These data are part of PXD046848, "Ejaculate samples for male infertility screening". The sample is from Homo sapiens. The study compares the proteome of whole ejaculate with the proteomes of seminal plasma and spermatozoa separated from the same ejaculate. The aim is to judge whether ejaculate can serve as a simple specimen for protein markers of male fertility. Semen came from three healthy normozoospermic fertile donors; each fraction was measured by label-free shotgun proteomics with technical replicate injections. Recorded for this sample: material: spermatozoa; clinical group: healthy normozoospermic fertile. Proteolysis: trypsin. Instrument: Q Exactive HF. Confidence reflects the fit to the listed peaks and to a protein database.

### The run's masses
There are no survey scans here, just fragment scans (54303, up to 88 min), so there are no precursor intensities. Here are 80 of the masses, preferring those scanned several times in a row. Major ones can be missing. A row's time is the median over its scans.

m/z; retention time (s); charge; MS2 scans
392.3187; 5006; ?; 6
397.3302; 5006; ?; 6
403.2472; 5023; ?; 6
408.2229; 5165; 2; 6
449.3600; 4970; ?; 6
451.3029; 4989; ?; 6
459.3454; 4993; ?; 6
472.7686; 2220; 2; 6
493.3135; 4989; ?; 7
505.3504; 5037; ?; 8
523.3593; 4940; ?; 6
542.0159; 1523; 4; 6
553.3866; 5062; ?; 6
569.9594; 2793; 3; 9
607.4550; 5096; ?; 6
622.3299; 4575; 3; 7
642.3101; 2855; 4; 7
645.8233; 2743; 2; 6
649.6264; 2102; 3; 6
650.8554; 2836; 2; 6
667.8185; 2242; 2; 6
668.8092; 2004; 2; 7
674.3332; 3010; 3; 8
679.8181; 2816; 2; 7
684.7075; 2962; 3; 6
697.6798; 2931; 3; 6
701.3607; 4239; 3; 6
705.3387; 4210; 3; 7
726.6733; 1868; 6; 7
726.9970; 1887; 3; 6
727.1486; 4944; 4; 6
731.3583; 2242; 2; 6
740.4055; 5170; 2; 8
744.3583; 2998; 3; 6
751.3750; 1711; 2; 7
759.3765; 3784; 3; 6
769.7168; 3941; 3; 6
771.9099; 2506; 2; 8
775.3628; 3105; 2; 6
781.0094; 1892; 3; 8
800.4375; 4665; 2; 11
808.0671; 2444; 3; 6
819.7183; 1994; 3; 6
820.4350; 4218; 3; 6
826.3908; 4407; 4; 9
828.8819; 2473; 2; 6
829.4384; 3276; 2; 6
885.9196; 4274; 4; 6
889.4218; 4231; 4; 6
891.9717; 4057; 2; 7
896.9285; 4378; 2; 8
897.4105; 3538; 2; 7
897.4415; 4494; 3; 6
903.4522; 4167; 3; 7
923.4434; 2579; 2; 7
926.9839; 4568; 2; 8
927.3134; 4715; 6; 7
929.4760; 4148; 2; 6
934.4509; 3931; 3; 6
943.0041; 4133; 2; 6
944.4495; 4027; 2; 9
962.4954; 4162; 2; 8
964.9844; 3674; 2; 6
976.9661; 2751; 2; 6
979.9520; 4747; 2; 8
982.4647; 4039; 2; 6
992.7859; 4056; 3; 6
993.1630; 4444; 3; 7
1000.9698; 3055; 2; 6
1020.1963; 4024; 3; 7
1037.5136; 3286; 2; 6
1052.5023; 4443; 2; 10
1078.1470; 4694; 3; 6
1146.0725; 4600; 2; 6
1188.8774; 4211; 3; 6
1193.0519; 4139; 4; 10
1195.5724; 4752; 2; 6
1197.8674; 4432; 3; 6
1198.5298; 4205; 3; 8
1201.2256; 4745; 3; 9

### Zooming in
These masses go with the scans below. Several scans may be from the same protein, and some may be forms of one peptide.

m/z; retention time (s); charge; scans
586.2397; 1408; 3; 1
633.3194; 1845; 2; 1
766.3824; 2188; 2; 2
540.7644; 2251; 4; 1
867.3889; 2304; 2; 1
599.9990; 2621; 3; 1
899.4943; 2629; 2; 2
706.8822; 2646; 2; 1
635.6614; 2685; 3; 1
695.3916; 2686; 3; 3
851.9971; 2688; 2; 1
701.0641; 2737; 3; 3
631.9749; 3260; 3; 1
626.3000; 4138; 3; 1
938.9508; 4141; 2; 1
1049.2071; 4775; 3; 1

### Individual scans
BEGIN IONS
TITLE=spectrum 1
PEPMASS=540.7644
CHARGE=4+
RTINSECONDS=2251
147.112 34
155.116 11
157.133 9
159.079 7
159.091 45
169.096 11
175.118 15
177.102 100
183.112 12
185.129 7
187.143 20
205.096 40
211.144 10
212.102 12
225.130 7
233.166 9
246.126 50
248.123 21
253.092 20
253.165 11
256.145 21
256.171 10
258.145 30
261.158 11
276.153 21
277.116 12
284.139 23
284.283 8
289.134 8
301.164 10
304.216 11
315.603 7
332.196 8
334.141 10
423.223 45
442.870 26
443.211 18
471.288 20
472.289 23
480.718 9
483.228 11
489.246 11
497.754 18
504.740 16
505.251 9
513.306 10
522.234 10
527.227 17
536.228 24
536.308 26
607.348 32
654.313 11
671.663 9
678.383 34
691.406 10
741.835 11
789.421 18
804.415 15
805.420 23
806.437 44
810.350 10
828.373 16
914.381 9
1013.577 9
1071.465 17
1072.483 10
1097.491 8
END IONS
Proposed peptide: GFEC(cam)KPHSQPWQAALFEK - very high, 99%
Peak identities:
y1 147.112
int AL-CO 157.133
Imm-W 159.091
a2 177.102
int AL 185.129
b2 205.096
int LF-CO 233.166
int PW-CO 256.145
y2-H2O 258.145
int LF 261.158
y2 276.153
int FE 277.116
int PW 284.139
int C(cam)K 289.134
int ALF 332.196
b3 334.141
y3 423.223
b9-H2O^2 527.227
b9^2 536.228
y4 536.308
y5 607.348
y6 678.383
b12^2 741.835
y7-NH3 789.421
y7 806.437
b9 1071.465

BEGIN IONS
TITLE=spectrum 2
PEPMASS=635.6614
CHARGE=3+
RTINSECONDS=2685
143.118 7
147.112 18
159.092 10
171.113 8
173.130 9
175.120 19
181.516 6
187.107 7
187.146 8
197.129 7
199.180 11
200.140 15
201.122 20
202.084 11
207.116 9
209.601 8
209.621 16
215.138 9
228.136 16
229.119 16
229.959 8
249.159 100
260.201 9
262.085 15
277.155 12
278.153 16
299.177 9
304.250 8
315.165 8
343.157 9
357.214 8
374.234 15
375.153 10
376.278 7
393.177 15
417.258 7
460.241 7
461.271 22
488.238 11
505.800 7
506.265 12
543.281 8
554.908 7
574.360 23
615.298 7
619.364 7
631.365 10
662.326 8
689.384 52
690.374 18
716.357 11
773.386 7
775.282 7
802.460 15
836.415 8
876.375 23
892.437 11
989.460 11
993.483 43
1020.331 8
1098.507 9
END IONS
Proposed peptide: TC(cam)EKLDELNIDISNIK - very high, 99%
Peak identities:
y1 147.112
y2 260.201
b2 262.085
int ISN 315.165
y3-NH3 357.214
y3 374.234
y4 461.271
y5 574.360
y6 689.384
y7 802.460
b7 876.375
b8 989.460

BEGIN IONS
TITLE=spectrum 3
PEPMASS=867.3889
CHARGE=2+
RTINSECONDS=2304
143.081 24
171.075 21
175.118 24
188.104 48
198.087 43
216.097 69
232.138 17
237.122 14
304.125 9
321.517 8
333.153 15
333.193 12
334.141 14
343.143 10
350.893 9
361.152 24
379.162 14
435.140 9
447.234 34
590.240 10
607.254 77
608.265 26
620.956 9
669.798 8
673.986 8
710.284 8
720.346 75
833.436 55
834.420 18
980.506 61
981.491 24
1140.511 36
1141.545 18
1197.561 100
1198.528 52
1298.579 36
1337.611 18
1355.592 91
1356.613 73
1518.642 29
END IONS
Proposed peptide: NTYGTGC(cam)FLLC(cam)NTGR - very high, 99%
Peak identities:
y1 175.118
a2 188.104
b2-H2O 198.087
b2 216.097
y2 232.138
y3 333.193
b3-H2O 361.152
b3 379.162
y4 447.234
y5-NH3 590.240
y5 607.254
y12-NH3^2 669.798
y6 720.346
y7 833.436
y8 980.506
y9 1140.511
y10 1197.561
y11 1298.579
y12-H2O 1337.611

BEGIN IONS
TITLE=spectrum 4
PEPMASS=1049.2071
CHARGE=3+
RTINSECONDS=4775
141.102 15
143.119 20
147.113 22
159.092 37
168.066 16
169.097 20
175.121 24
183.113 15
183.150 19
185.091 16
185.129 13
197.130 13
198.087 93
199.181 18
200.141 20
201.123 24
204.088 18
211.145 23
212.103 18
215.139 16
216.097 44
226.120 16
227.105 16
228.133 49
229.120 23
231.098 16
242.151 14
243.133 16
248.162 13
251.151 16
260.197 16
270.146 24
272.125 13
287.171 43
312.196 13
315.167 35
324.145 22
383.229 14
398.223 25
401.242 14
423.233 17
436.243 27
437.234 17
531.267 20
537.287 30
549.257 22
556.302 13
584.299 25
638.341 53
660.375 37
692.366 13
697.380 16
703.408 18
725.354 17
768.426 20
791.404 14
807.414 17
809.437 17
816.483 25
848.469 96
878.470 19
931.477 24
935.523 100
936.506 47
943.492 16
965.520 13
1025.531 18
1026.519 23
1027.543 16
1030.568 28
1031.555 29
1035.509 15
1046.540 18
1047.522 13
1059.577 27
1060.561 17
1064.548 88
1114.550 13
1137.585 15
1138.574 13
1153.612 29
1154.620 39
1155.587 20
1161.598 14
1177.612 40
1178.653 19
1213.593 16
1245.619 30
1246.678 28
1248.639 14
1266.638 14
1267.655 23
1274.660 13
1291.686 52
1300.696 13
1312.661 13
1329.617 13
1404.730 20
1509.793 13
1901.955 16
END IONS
Proposed peptide: GSAVYAIFLHWPENGVLNLESPITTSTTK - very high, 99%
Peak identities:
y1 147.113
Imm-W 159.092
b3-H2O 198.087
b3 216.097
y2 248.162
a4 287.171
b4 315.167
y4 436.243
b6-H2O 531.267
y5 537.287
b6 549.257
int FLHW 584.299
y6 638.341
b8-H2O 791.404
y8 848.469
y9 935.523
y19-NH3^2 1035.509
y10-H2O 1046.540
y10-NH3 1047.522
b10 1059.577
y10 1064.548
y11 1177.612
b11 1245.619
y12-NH3 1274.660
y12 1291.686
y13 1404.730

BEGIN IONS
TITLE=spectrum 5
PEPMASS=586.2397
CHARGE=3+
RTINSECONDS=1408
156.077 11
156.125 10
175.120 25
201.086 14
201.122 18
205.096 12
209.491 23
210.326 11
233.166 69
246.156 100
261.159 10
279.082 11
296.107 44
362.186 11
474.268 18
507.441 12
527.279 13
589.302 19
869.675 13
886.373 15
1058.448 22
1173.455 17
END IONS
Proposed peptide: FIC(cam)YDGDC(cam)HDLDAR - very high, 99%
Peak identities:
y1 175.120
a2 233.166
y2 246.156
b2 261.159
y4 474.268
y5 589.302
y7 886.373
y9 1058.448
y10 1173.455

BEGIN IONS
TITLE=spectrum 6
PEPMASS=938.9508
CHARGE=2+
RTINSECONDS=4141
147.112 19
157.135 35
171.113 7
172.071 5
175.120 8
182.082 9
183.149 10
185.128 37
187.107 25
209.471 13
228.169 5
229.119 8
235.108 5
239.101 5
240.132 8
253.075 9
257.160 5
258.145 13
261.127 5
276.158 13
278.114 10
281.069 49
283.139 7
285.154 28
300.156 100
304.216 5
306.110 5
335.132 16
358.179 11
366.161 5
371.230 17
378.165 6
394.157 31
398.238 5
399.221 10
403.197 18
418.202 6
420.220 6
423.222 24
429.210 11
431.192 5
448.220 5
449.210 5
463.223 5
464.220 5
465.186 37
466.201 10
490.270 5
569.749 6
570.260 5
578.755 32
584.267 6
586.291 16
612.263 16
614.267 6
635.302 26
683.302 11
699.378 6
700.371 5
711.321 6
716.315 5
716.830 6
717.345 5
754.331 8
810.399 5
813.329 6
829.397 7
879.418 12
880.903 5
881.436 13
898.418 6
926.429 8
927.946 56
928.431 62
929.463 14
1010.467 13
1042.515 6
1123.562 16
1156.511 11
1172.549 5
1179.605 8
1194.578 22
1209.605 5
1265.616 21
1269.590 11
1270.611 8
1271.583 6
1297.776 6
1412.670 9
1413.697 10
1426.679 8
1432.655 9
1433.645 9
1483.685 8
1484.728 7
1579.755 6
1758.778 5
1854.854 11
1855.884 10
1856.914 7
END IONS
Proposed peptide: C(pyrocam)HIAFAALEAVC(cam)FQTR - moderate, 75%
Peak identities:
y1 175.120
a2 253.075
b2 281.069
int EAV 300.156
a3 366.161
b3 394.157
b4 465.186
a5 584.267
b5 612.263
b6 683.302
y5 711.321
b7 754.331
y6 810.399
y7 881.436
y8 1010.467
y9 1123.562
y10 1194.578
y11 1265.616

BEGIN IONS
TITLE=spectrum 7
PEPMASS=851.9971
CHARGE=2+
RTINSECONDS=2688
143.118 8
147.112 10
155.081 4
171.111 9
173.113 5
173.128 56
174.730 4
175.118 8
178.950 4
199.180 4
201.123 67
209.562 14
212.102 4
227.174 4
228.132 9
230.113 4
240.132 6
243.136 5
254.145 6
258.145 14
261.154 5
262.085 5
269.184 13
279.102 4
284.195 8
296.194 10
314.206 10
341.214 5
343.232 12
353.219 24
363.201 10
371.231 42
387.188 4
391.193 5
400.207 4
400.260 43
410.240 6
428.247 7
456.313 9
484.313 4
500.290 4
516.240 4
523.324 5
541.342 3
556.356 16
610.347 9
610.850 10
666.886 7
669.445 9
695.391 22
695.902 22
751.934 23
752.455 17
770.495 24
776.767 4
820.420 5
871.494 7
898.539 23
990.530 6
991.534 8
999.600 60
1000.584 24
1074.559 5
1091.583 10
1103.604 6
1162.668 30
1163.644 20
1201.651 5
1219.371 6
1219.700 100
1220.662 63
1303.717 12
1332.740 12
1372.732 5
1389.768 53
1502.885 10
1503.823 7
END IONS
Proposed peptide: SLIGLGYTQTLRPGVK - very high, 99%
Peak identities:
int IG-CO 143.118
y1 147.112
int PG 155.081
int IG 171.111
a2 173.128
int LI-CO 199.180
b2 201.123
int TQ-H2O 212.102
int LI 227.174
int GLG 228.132
int TQ 230.113
int LIG 284.195
b3-H2O 296.194
b3 314.206
a4 343.232
b4-H2O 353.219
b4 371.231
y4 400.260
b5 484.313
b6-H2O 523.324
b6 541.342
y5 556.356
y11^2 610.347
y11^2 iso1 610.850
y12^2 666.886
y6 669.445
y13^2 695.391
y14^2 751.934
y7 770.495
y8 898.539
y9 999.600
y10 1162.668
y11-H2O 1201.651
y11 1219.700
b12 1303.717
y12 1332.740
y13-NH3 1372.732
y13 1389.768
y14 1502.885

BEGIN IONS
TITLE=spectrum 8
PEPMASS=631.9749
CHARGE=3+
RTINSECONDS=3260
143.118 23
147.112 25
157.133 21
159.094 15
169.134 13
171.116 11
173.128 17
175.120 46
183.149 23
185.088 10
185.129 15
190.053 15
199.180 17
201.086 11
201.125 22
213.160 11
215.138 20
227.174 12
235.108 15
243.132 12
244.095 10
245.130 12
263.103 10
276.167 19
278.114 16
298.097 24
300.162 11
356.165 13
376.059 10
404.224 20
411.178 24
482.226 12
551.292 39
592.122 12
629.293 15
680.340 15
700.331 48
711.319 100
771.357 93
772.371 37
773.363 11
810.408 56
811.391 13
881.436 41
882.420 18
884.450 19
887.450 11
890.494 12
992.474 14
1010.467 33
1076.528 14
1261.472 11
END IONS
Proposed peptide: C(cam)HIAFAALEAVC(cam)FQTR - very high, 99%
Peak identities:
int IA-CO 157.133
y1 175.120
int IA 185.129
int EA 201.086
int LE-CO 215.138
int LE 243.132
y2 276.167
b2 298.097
y5^2 356.165
y3 404.224
b3 411.178
b4 482.226
y4 551.292
b5 629.293
b6 700.331
y5 711.319
b7 771.357
y6 810.408
y7 881.436
b8 884.450
y8-H2O 992.474
y8 1010.467

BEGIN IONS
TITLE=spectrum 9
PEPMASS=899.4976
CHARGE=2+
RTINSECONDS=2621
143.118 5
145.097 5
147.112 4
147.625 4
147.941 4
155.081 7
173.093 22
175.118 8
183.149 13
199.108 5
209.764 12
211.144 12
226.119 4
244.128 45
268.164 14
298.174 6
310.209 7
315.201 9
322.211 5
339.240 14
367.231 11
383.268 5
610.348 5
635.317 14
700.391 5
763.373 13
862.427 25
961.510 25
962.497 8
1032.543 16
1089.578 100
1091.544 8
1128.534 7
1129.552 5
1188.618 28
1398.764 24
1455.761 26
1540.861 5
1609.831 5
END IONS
Proposed peptide: TAAVGPLVGAVVQGTNSTR - very high, 99%
Peak identities:
a2 145.097
b2-H2O 155.081
b2 173.093
y1 175.118
int PL-CO 183.149
int PL 211.144
b3-H2O 226.119
b3 244.128
int GPL 268.164
int PLV 310.209
int VGPL 367.231
b7 610.348
y6 635.317
y7 763.373
y8 862.427
y9 961.510
y10 1032.543
y11 1089.578
y12 1188.618
y14 1398.764

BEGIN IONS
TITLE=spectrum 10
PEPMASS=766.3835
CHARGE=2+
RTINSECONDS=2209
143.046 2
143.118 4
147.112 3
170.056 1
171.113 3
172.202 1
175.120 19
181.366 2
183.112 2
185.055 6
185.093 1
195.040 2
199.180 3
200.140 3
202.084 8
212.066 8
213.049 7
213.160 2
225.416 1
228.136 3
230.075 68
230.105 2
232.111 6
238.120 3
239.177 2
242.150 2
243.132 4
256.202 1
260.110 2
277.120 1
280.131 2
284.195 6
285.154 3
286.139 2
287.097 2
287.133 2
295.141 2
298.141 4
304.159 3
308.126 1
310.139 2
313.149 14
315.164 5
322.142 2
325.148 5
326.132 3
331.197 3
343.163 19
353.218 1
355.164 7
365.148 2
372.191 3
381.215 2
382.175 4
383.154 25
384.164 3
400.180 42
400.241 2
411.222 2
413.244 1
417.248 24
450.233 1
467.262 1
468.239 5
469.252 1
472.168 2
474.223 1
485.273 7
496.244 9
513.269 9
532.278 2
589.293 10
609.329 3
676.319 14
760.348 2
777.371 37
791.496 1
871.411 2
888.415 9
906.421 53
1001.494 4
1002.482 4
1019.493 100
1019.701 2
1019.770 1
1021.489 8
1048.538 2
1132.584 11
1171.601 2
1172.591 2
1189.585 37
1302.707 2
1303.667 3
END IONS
Proposed peptide: DNLGIIETSGDIER - very high, 99%
Peak identities:
int LG-CO 143.118
int LG 171.113
y1 175.120
int NL-CO 200.140
a2 202.084
b2-H2O 212.066
b2-NH3 213.049
int NL 228.136
b2 230.075
int IE 243.132
int LGI 284.195
int NLG 285.154
int GDI 286.139
y2-NH3 287.133
y2 304.159
a3 315.164
b3-H2O 325.148
b3-NH3 326.132
b3 343.163
b4-H2O 382.175
b4-NH3 383.154
b4 400.180
y3 417.248
a5 485.273
b5-NH3 496.244
b5 513.269
y4 532.278
y5 589.293
b6-NH3 609.329
y6 676.319
y7-NH3 760.348
y7 777.371
y8-H2O 888.415
y8 906.421
y9-H2O 1001.494
y9-NH3 1002.482
y9 1019.493
y10 1132.584
y11-H2O 1171.601
y11-NH3 1172.591
y11 1189.585
y12 1302.707

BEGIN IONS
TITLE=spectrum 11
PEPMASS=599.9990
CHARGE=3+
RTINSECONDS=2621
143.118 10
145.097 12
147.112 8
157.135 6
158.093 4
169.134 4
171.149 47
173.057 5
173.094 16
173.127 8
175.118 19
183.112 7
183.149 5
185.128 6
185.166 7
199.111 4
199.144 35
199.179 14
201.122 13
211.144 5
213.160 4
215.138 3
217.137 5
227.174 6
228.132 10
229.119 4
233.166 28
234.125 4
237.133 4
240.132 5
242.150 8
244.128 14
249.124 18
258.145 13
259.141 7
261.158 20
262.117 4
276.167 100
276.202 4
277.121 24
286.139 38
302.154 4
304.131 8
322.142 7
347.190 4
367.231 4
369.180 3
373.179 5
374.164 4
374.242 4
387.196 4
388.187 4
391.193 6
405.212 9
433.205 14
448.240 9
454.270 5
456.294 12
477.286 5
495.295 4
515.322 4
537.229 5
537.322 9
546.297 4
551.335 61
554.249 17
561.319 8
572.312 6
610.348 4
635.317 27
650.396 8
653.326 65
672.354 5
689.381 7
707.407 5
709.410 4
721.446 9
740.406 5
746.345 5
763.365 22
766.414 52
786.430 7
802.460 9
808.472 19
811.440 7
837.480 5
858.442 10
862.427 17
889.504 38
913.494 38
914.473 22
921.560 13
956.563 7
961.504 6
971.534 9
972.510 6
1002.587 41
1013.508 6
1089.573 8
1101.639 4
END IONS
Same neutral mass as scan 9, at another charge and at about the same time. The peaks in common include that scan's b3, b7, y1, y6, y7, y8, y9 and y11.
Proposed peptide: TAAVGPLVGAVVQGTNSTR - very high, 99%
Peak identities:
a2 145.097
y1-NH3 158.093
b2 173.094
y1 175.118
int AVG 228.132
int AAV 242.150
b3 244.128
y2-NH3 259.141
y2 276.167
int VGPL 367.231
y7-H2O^2 373.179
b7 610.348
y6 635.317
b8 709.410
y7-NH3 746.345
y7 763.365
b10 837.480
y8 862.427
y9 961.504
y11 1089.573
Probable second peptide in the scan: VVISLQLTAEK (2+, m/z 600.86): y1 147.112, b2 199.144, y3 347.190, y4 448.240, y5 561.319, y6 689.381, y7 802.460

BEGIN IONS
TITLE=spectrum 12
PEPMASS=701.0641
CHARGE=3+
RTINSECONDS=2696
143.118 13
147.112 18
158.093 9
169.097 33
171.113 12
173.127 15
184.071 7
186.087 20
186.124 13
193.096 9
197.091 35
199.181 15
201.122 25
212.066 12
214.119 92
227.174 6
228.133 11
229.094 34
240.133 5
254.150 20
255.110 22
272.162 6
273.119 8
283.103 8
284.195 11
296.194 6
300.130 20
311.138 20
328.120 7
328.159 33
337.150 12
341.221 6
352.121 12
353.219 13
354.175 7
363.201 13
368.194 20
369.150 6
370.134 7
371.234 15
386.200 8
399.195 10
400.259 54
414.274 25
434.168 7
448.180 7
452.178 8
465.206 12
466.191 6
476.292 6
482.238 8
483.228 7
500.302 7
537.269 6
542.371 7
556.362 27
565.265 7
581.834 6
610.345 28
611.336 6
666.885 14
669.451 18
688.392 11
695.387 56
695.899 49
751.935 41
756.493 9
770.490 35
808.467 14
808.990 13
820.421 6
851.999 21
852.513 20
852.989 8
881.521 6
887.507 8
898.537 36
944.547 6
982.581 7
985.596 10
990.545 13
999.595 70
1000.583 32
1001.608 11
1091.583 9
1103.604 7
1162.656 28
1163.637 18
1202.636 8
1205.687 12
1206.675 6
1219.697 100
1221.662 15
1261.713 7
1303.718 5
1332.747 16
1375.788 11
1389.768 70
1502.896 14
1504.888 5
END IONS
Compared with scan 7, the neutral mass is about 398.19 Da heavier. Shared peaks include scan 7's y11, y11^2, y12, y12^2, y13, y13^2, y14 and y14^2.
Proposed peptide: VNNASLIGLGYTQTLRPGVK - very high, 99%
Peak identities:
int IG-CO 143.118
y1 147.112
int NA-CO 158.093
int IG 171.113
int SL-CO 173.127
int NA 186.087
a2 186.124
b2-NH3 197.091
int LI-CO 199.181
int SL 201.122
b2 214.119
int LI 227.174
int GLG 228.133
int NN 229.094
int PGV 254.150
int NAS-H2O 255.110
int ASL 272.162
int NAS 273.119
int LIG 284.195
int NNA 300.130
b3-NH3 311.138
b3 328.159
int IGLG 341.221
b4 399.195
y4 400.259
y9^2 500.302
y5 556.362
y10^2 581.834
y11^2 610.345
y12^2 666.885
y6 669.451
y13^2 695.387
y14^2 751.935
y7 770.490
y15^2 808.467
y16^2 851.999
y8-NH3 881.521
y17^2 887.507
y8 898.537
y18^2 944.547
y9-NH3 982.581
y9 999.595
y10 1162.656
y11-NH3 1202.636
y11 1219.697
y12 1332.747
y13 1389.768
y14 1502.896

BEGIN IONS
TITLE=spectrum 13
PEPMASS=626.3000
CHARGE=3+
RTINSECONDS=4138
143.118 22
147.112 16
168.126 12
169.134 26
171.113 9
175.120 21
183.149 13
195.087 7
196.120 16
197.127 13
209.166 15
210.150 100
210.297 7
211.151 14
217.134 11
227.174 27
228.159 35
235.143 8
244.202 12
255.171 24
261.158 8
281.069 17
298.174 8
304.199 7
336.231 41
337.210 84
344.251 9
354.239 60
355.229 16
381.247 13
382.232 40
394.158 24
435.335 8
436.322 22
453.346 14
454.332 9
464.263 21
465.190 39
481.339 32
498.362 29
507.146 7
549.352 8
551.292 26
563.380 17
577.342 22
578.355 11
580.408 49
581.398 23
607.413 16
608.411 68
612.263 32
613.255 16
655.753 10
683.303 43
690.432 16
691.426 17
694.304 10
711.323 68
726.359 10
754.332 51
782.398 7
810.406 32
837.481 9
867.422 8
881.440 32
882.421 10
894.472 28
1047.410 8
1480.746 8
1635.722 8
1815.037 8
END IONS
Compared with scan 8, this peptide measures about 17.02 Da lighter. Recurring here: that scan's y1, y4, y5, y6 and y7. Moved by the same mass: scan 8's b2 to 281.069, b3 to 394.158, b4 to 465.190, b5 to 612.263, b6 to 683.303.
Proposed peptide: C(pyrocam)HIAFAALEAVC(cam)FQTR - moderate, 75%
Peak identities:
y1 175.120
b2 281.069
b3 394.158
b4 465.190
y4 551.292
b5 612.263
b6 683.303
y5-NH3 694.304
y5 711.323
b7 754.332
y6 810.406
b8 867.422
y7 881.440

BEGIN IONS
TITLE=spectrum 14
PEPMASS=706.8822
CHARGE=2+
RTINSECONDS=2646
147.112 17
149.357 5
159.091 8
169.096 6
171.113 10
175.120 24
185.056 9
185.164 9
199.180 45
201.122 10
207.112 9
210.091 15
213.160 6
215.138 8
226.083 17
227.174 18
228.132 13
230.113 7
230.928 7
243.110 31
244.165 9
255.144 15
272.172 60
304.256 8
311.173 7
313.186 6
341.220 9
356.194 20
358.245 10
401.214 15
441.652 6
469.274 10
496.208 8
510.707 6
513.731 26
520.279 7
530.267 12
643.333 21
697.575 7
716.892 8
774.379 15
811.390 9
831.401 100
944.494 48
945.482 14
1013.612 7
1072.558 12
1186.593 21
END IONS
Proposed peptide: LLNQLGMIEEPR - very high, 99%
Peak identities:
int LG 171.113
y1 175.120
a2 199.180
b2 227.174
int LN 228.132
int NQ 243.110
y2-NH3 255.144
y2 272.172
b3 341.220
int LNQ 356.194
y3 401.214
b4 469.274
y4 530.267
y5 643.333
y6 774.379
y7 831.401
y8 944.494
y9 1072.558
y10 1186.593

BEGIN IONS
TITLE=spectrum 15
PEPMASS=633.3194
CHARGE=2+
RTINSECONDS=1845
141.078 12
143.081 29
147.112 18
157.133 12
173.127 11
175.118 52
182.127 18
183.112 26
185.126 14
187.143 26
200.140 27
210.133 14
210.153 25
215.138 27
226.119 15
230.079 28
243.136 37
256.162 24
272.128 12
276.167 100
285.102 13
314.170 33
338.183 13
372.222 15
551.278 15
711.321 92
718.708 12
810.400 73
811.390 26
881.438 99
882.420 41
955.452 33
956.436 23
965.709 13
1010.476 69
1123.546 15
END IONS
Relative to scan 8, the neutral mass is about 628.28 Da lighter. Shared peaks include that scan's y1, y2, y5, y6, y7 and y8. Shifted by that mass: scan 8's b7 to 143.081 (b2 here).
Proposed peptide: AALEAVC(cam)FQTR - very high, 99%
Peak identities:
b2 143.081
y1 175.118
int LE-CO 215.138
int LE 243.136
b3 256.162
y2 276.167
int ALE 314.170
y5 711.321
y6 810.400
y7 881.438
y8 1010.476
y9 1123.546

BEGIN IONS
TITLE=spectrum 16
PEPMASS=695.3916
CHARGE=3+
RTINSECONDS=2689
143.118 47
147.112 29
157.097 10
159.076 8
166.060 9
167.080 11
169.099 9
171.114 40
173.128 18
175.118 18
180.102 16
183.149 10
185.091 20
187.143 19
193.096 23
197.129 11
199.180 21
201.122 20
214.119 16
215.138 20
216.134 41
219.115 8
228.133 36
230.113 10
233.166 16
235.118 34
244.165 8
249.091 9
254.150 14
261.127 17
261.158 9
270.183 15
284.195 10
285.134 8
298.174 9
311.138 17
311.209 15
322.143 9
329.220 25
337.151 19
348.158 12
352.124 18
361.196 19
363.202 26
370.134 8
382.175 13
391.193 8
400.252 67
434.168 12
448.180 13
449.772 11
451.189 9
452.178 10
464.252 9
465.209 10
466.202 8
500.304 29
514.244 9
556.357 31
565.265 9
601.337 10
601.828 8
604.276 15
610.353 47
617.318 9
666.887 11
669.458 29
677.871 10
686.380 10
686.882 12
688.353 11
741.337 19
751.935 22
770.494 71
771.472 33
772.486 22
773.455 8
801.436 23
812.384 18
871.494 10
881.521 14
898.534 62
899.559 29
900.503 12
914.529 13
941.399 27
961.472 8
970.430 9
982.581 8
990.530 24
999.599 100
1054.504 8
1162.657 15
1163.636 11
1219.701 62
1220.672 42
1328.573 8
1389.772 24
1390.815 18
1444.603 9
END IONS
Against scan 12, the neutral mass is about 17.02 Da lighter. Shared peaks include scan 12's y9, y9^2, y10, y11, y11^2, y12^2, y13 and y14^2. Moved by the same mass: scan 12's b3 to 311.138, b4 to 382.175.
Proposed peptide: VNN(-nh3)ASLIGLGYTQTLRPGVK - moderate, 70%
Peak identities:
y1 147.112
b2 214.119
int GLG 228.133
int PGV 254.150
int LIG 284.195
b3 311.138
int GYT 322.143
int NN(-nh3)AS 370.134
b4 382.175
y4 400.252
y8^2 449.772
b5-H2O 451.189
b5-NH3 452.178
y9^2 500.304
y5 556.357
b6-NH3 565.265
y11-H2O^2 601.337
y11-NH3^2 601.828
y11^2 610.353
y12^2 666.887
y13-H2O^2 686.380
y13-NH3^2 686.882
y14^2 751.935
y7 770.494
y8-NH3 881.521
y8 898.534
y9-NH3 982.581
y9 999.599
y10 1162.657
y11 1219.701
y13 1389.772

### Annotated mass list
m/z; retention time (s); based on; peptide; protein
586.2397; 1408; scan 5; FIC(cam)YDGDC(cam)HDLDAR; ADAM32
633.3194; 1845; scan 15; AALEAVC(cam)FQTR; GK2 (or a close relative)
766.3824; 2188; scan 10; DNLGIIETSGDIER; GK2
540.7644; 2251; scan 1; GFEC(cam)KPHSQPWQAALFEK; KLK11
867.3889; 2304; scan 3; NTYGTGC(cam)FLLC(cam)NTGR; GK2
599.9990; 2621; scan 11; TAAVGPLVGAVVQGTNSTR; GK2
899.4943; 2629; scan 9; TAAVGPLVGAVVQGTNSTR; GK2
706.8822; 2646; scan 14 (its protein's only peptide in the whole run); LLNQLGMIEEPR; LIPI (rests on one peptide)
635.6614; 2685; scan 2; TC(cam)EKLDELNIDISNIK; GK2
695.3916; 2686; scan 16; VNN(-nh3)ASLIGLGYTQTLRPGVK (uncertain); VDAC3, if the peptide is right
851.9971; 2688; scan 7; SLIGLGYTQTLRPGVK; VDAC3
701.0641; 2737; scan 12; VNNASLIGLGYTQTLRPGVK; VDAC3
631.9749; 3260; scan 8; C(cam)HIAFAALEAVC(cam)FQTR; GK2 (or a close relative)
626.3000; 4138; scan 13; C(pyrocam)HIAFAALEAVC(cam)FQTR (uncertain); GK2 (or a close relative), if the peptide is right
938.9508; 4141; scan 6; C(pyrocam)HIAFAALEAVC(cam)FQTR (uncertain); GK2 (or a close relative), if the peptide is right
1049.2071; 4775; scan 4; GSAVYAIFLHWPENGVLNLESPITTSTTK; FUCA1

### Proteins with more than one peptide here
- Scans 2, 3, 8, 9, 10, 11 and 15: 6 peptides of Glycerol kinase 2 (GK2, Q14410). These scans cover residues 6-24, 71-86, 277-291, 334-347 and 390-405 of its 553 residues. 2 of the peptides could also come from a close relative. Scans 6 and 13 may belong here too.
- Scans 7 and 12: 2 peptides of Non-selective voltage-gated ion channel VDAC3 (VDAC3, Q9Y277). These scans cover residues 237-256 of its 283 residues. Scan 16 may belong here too.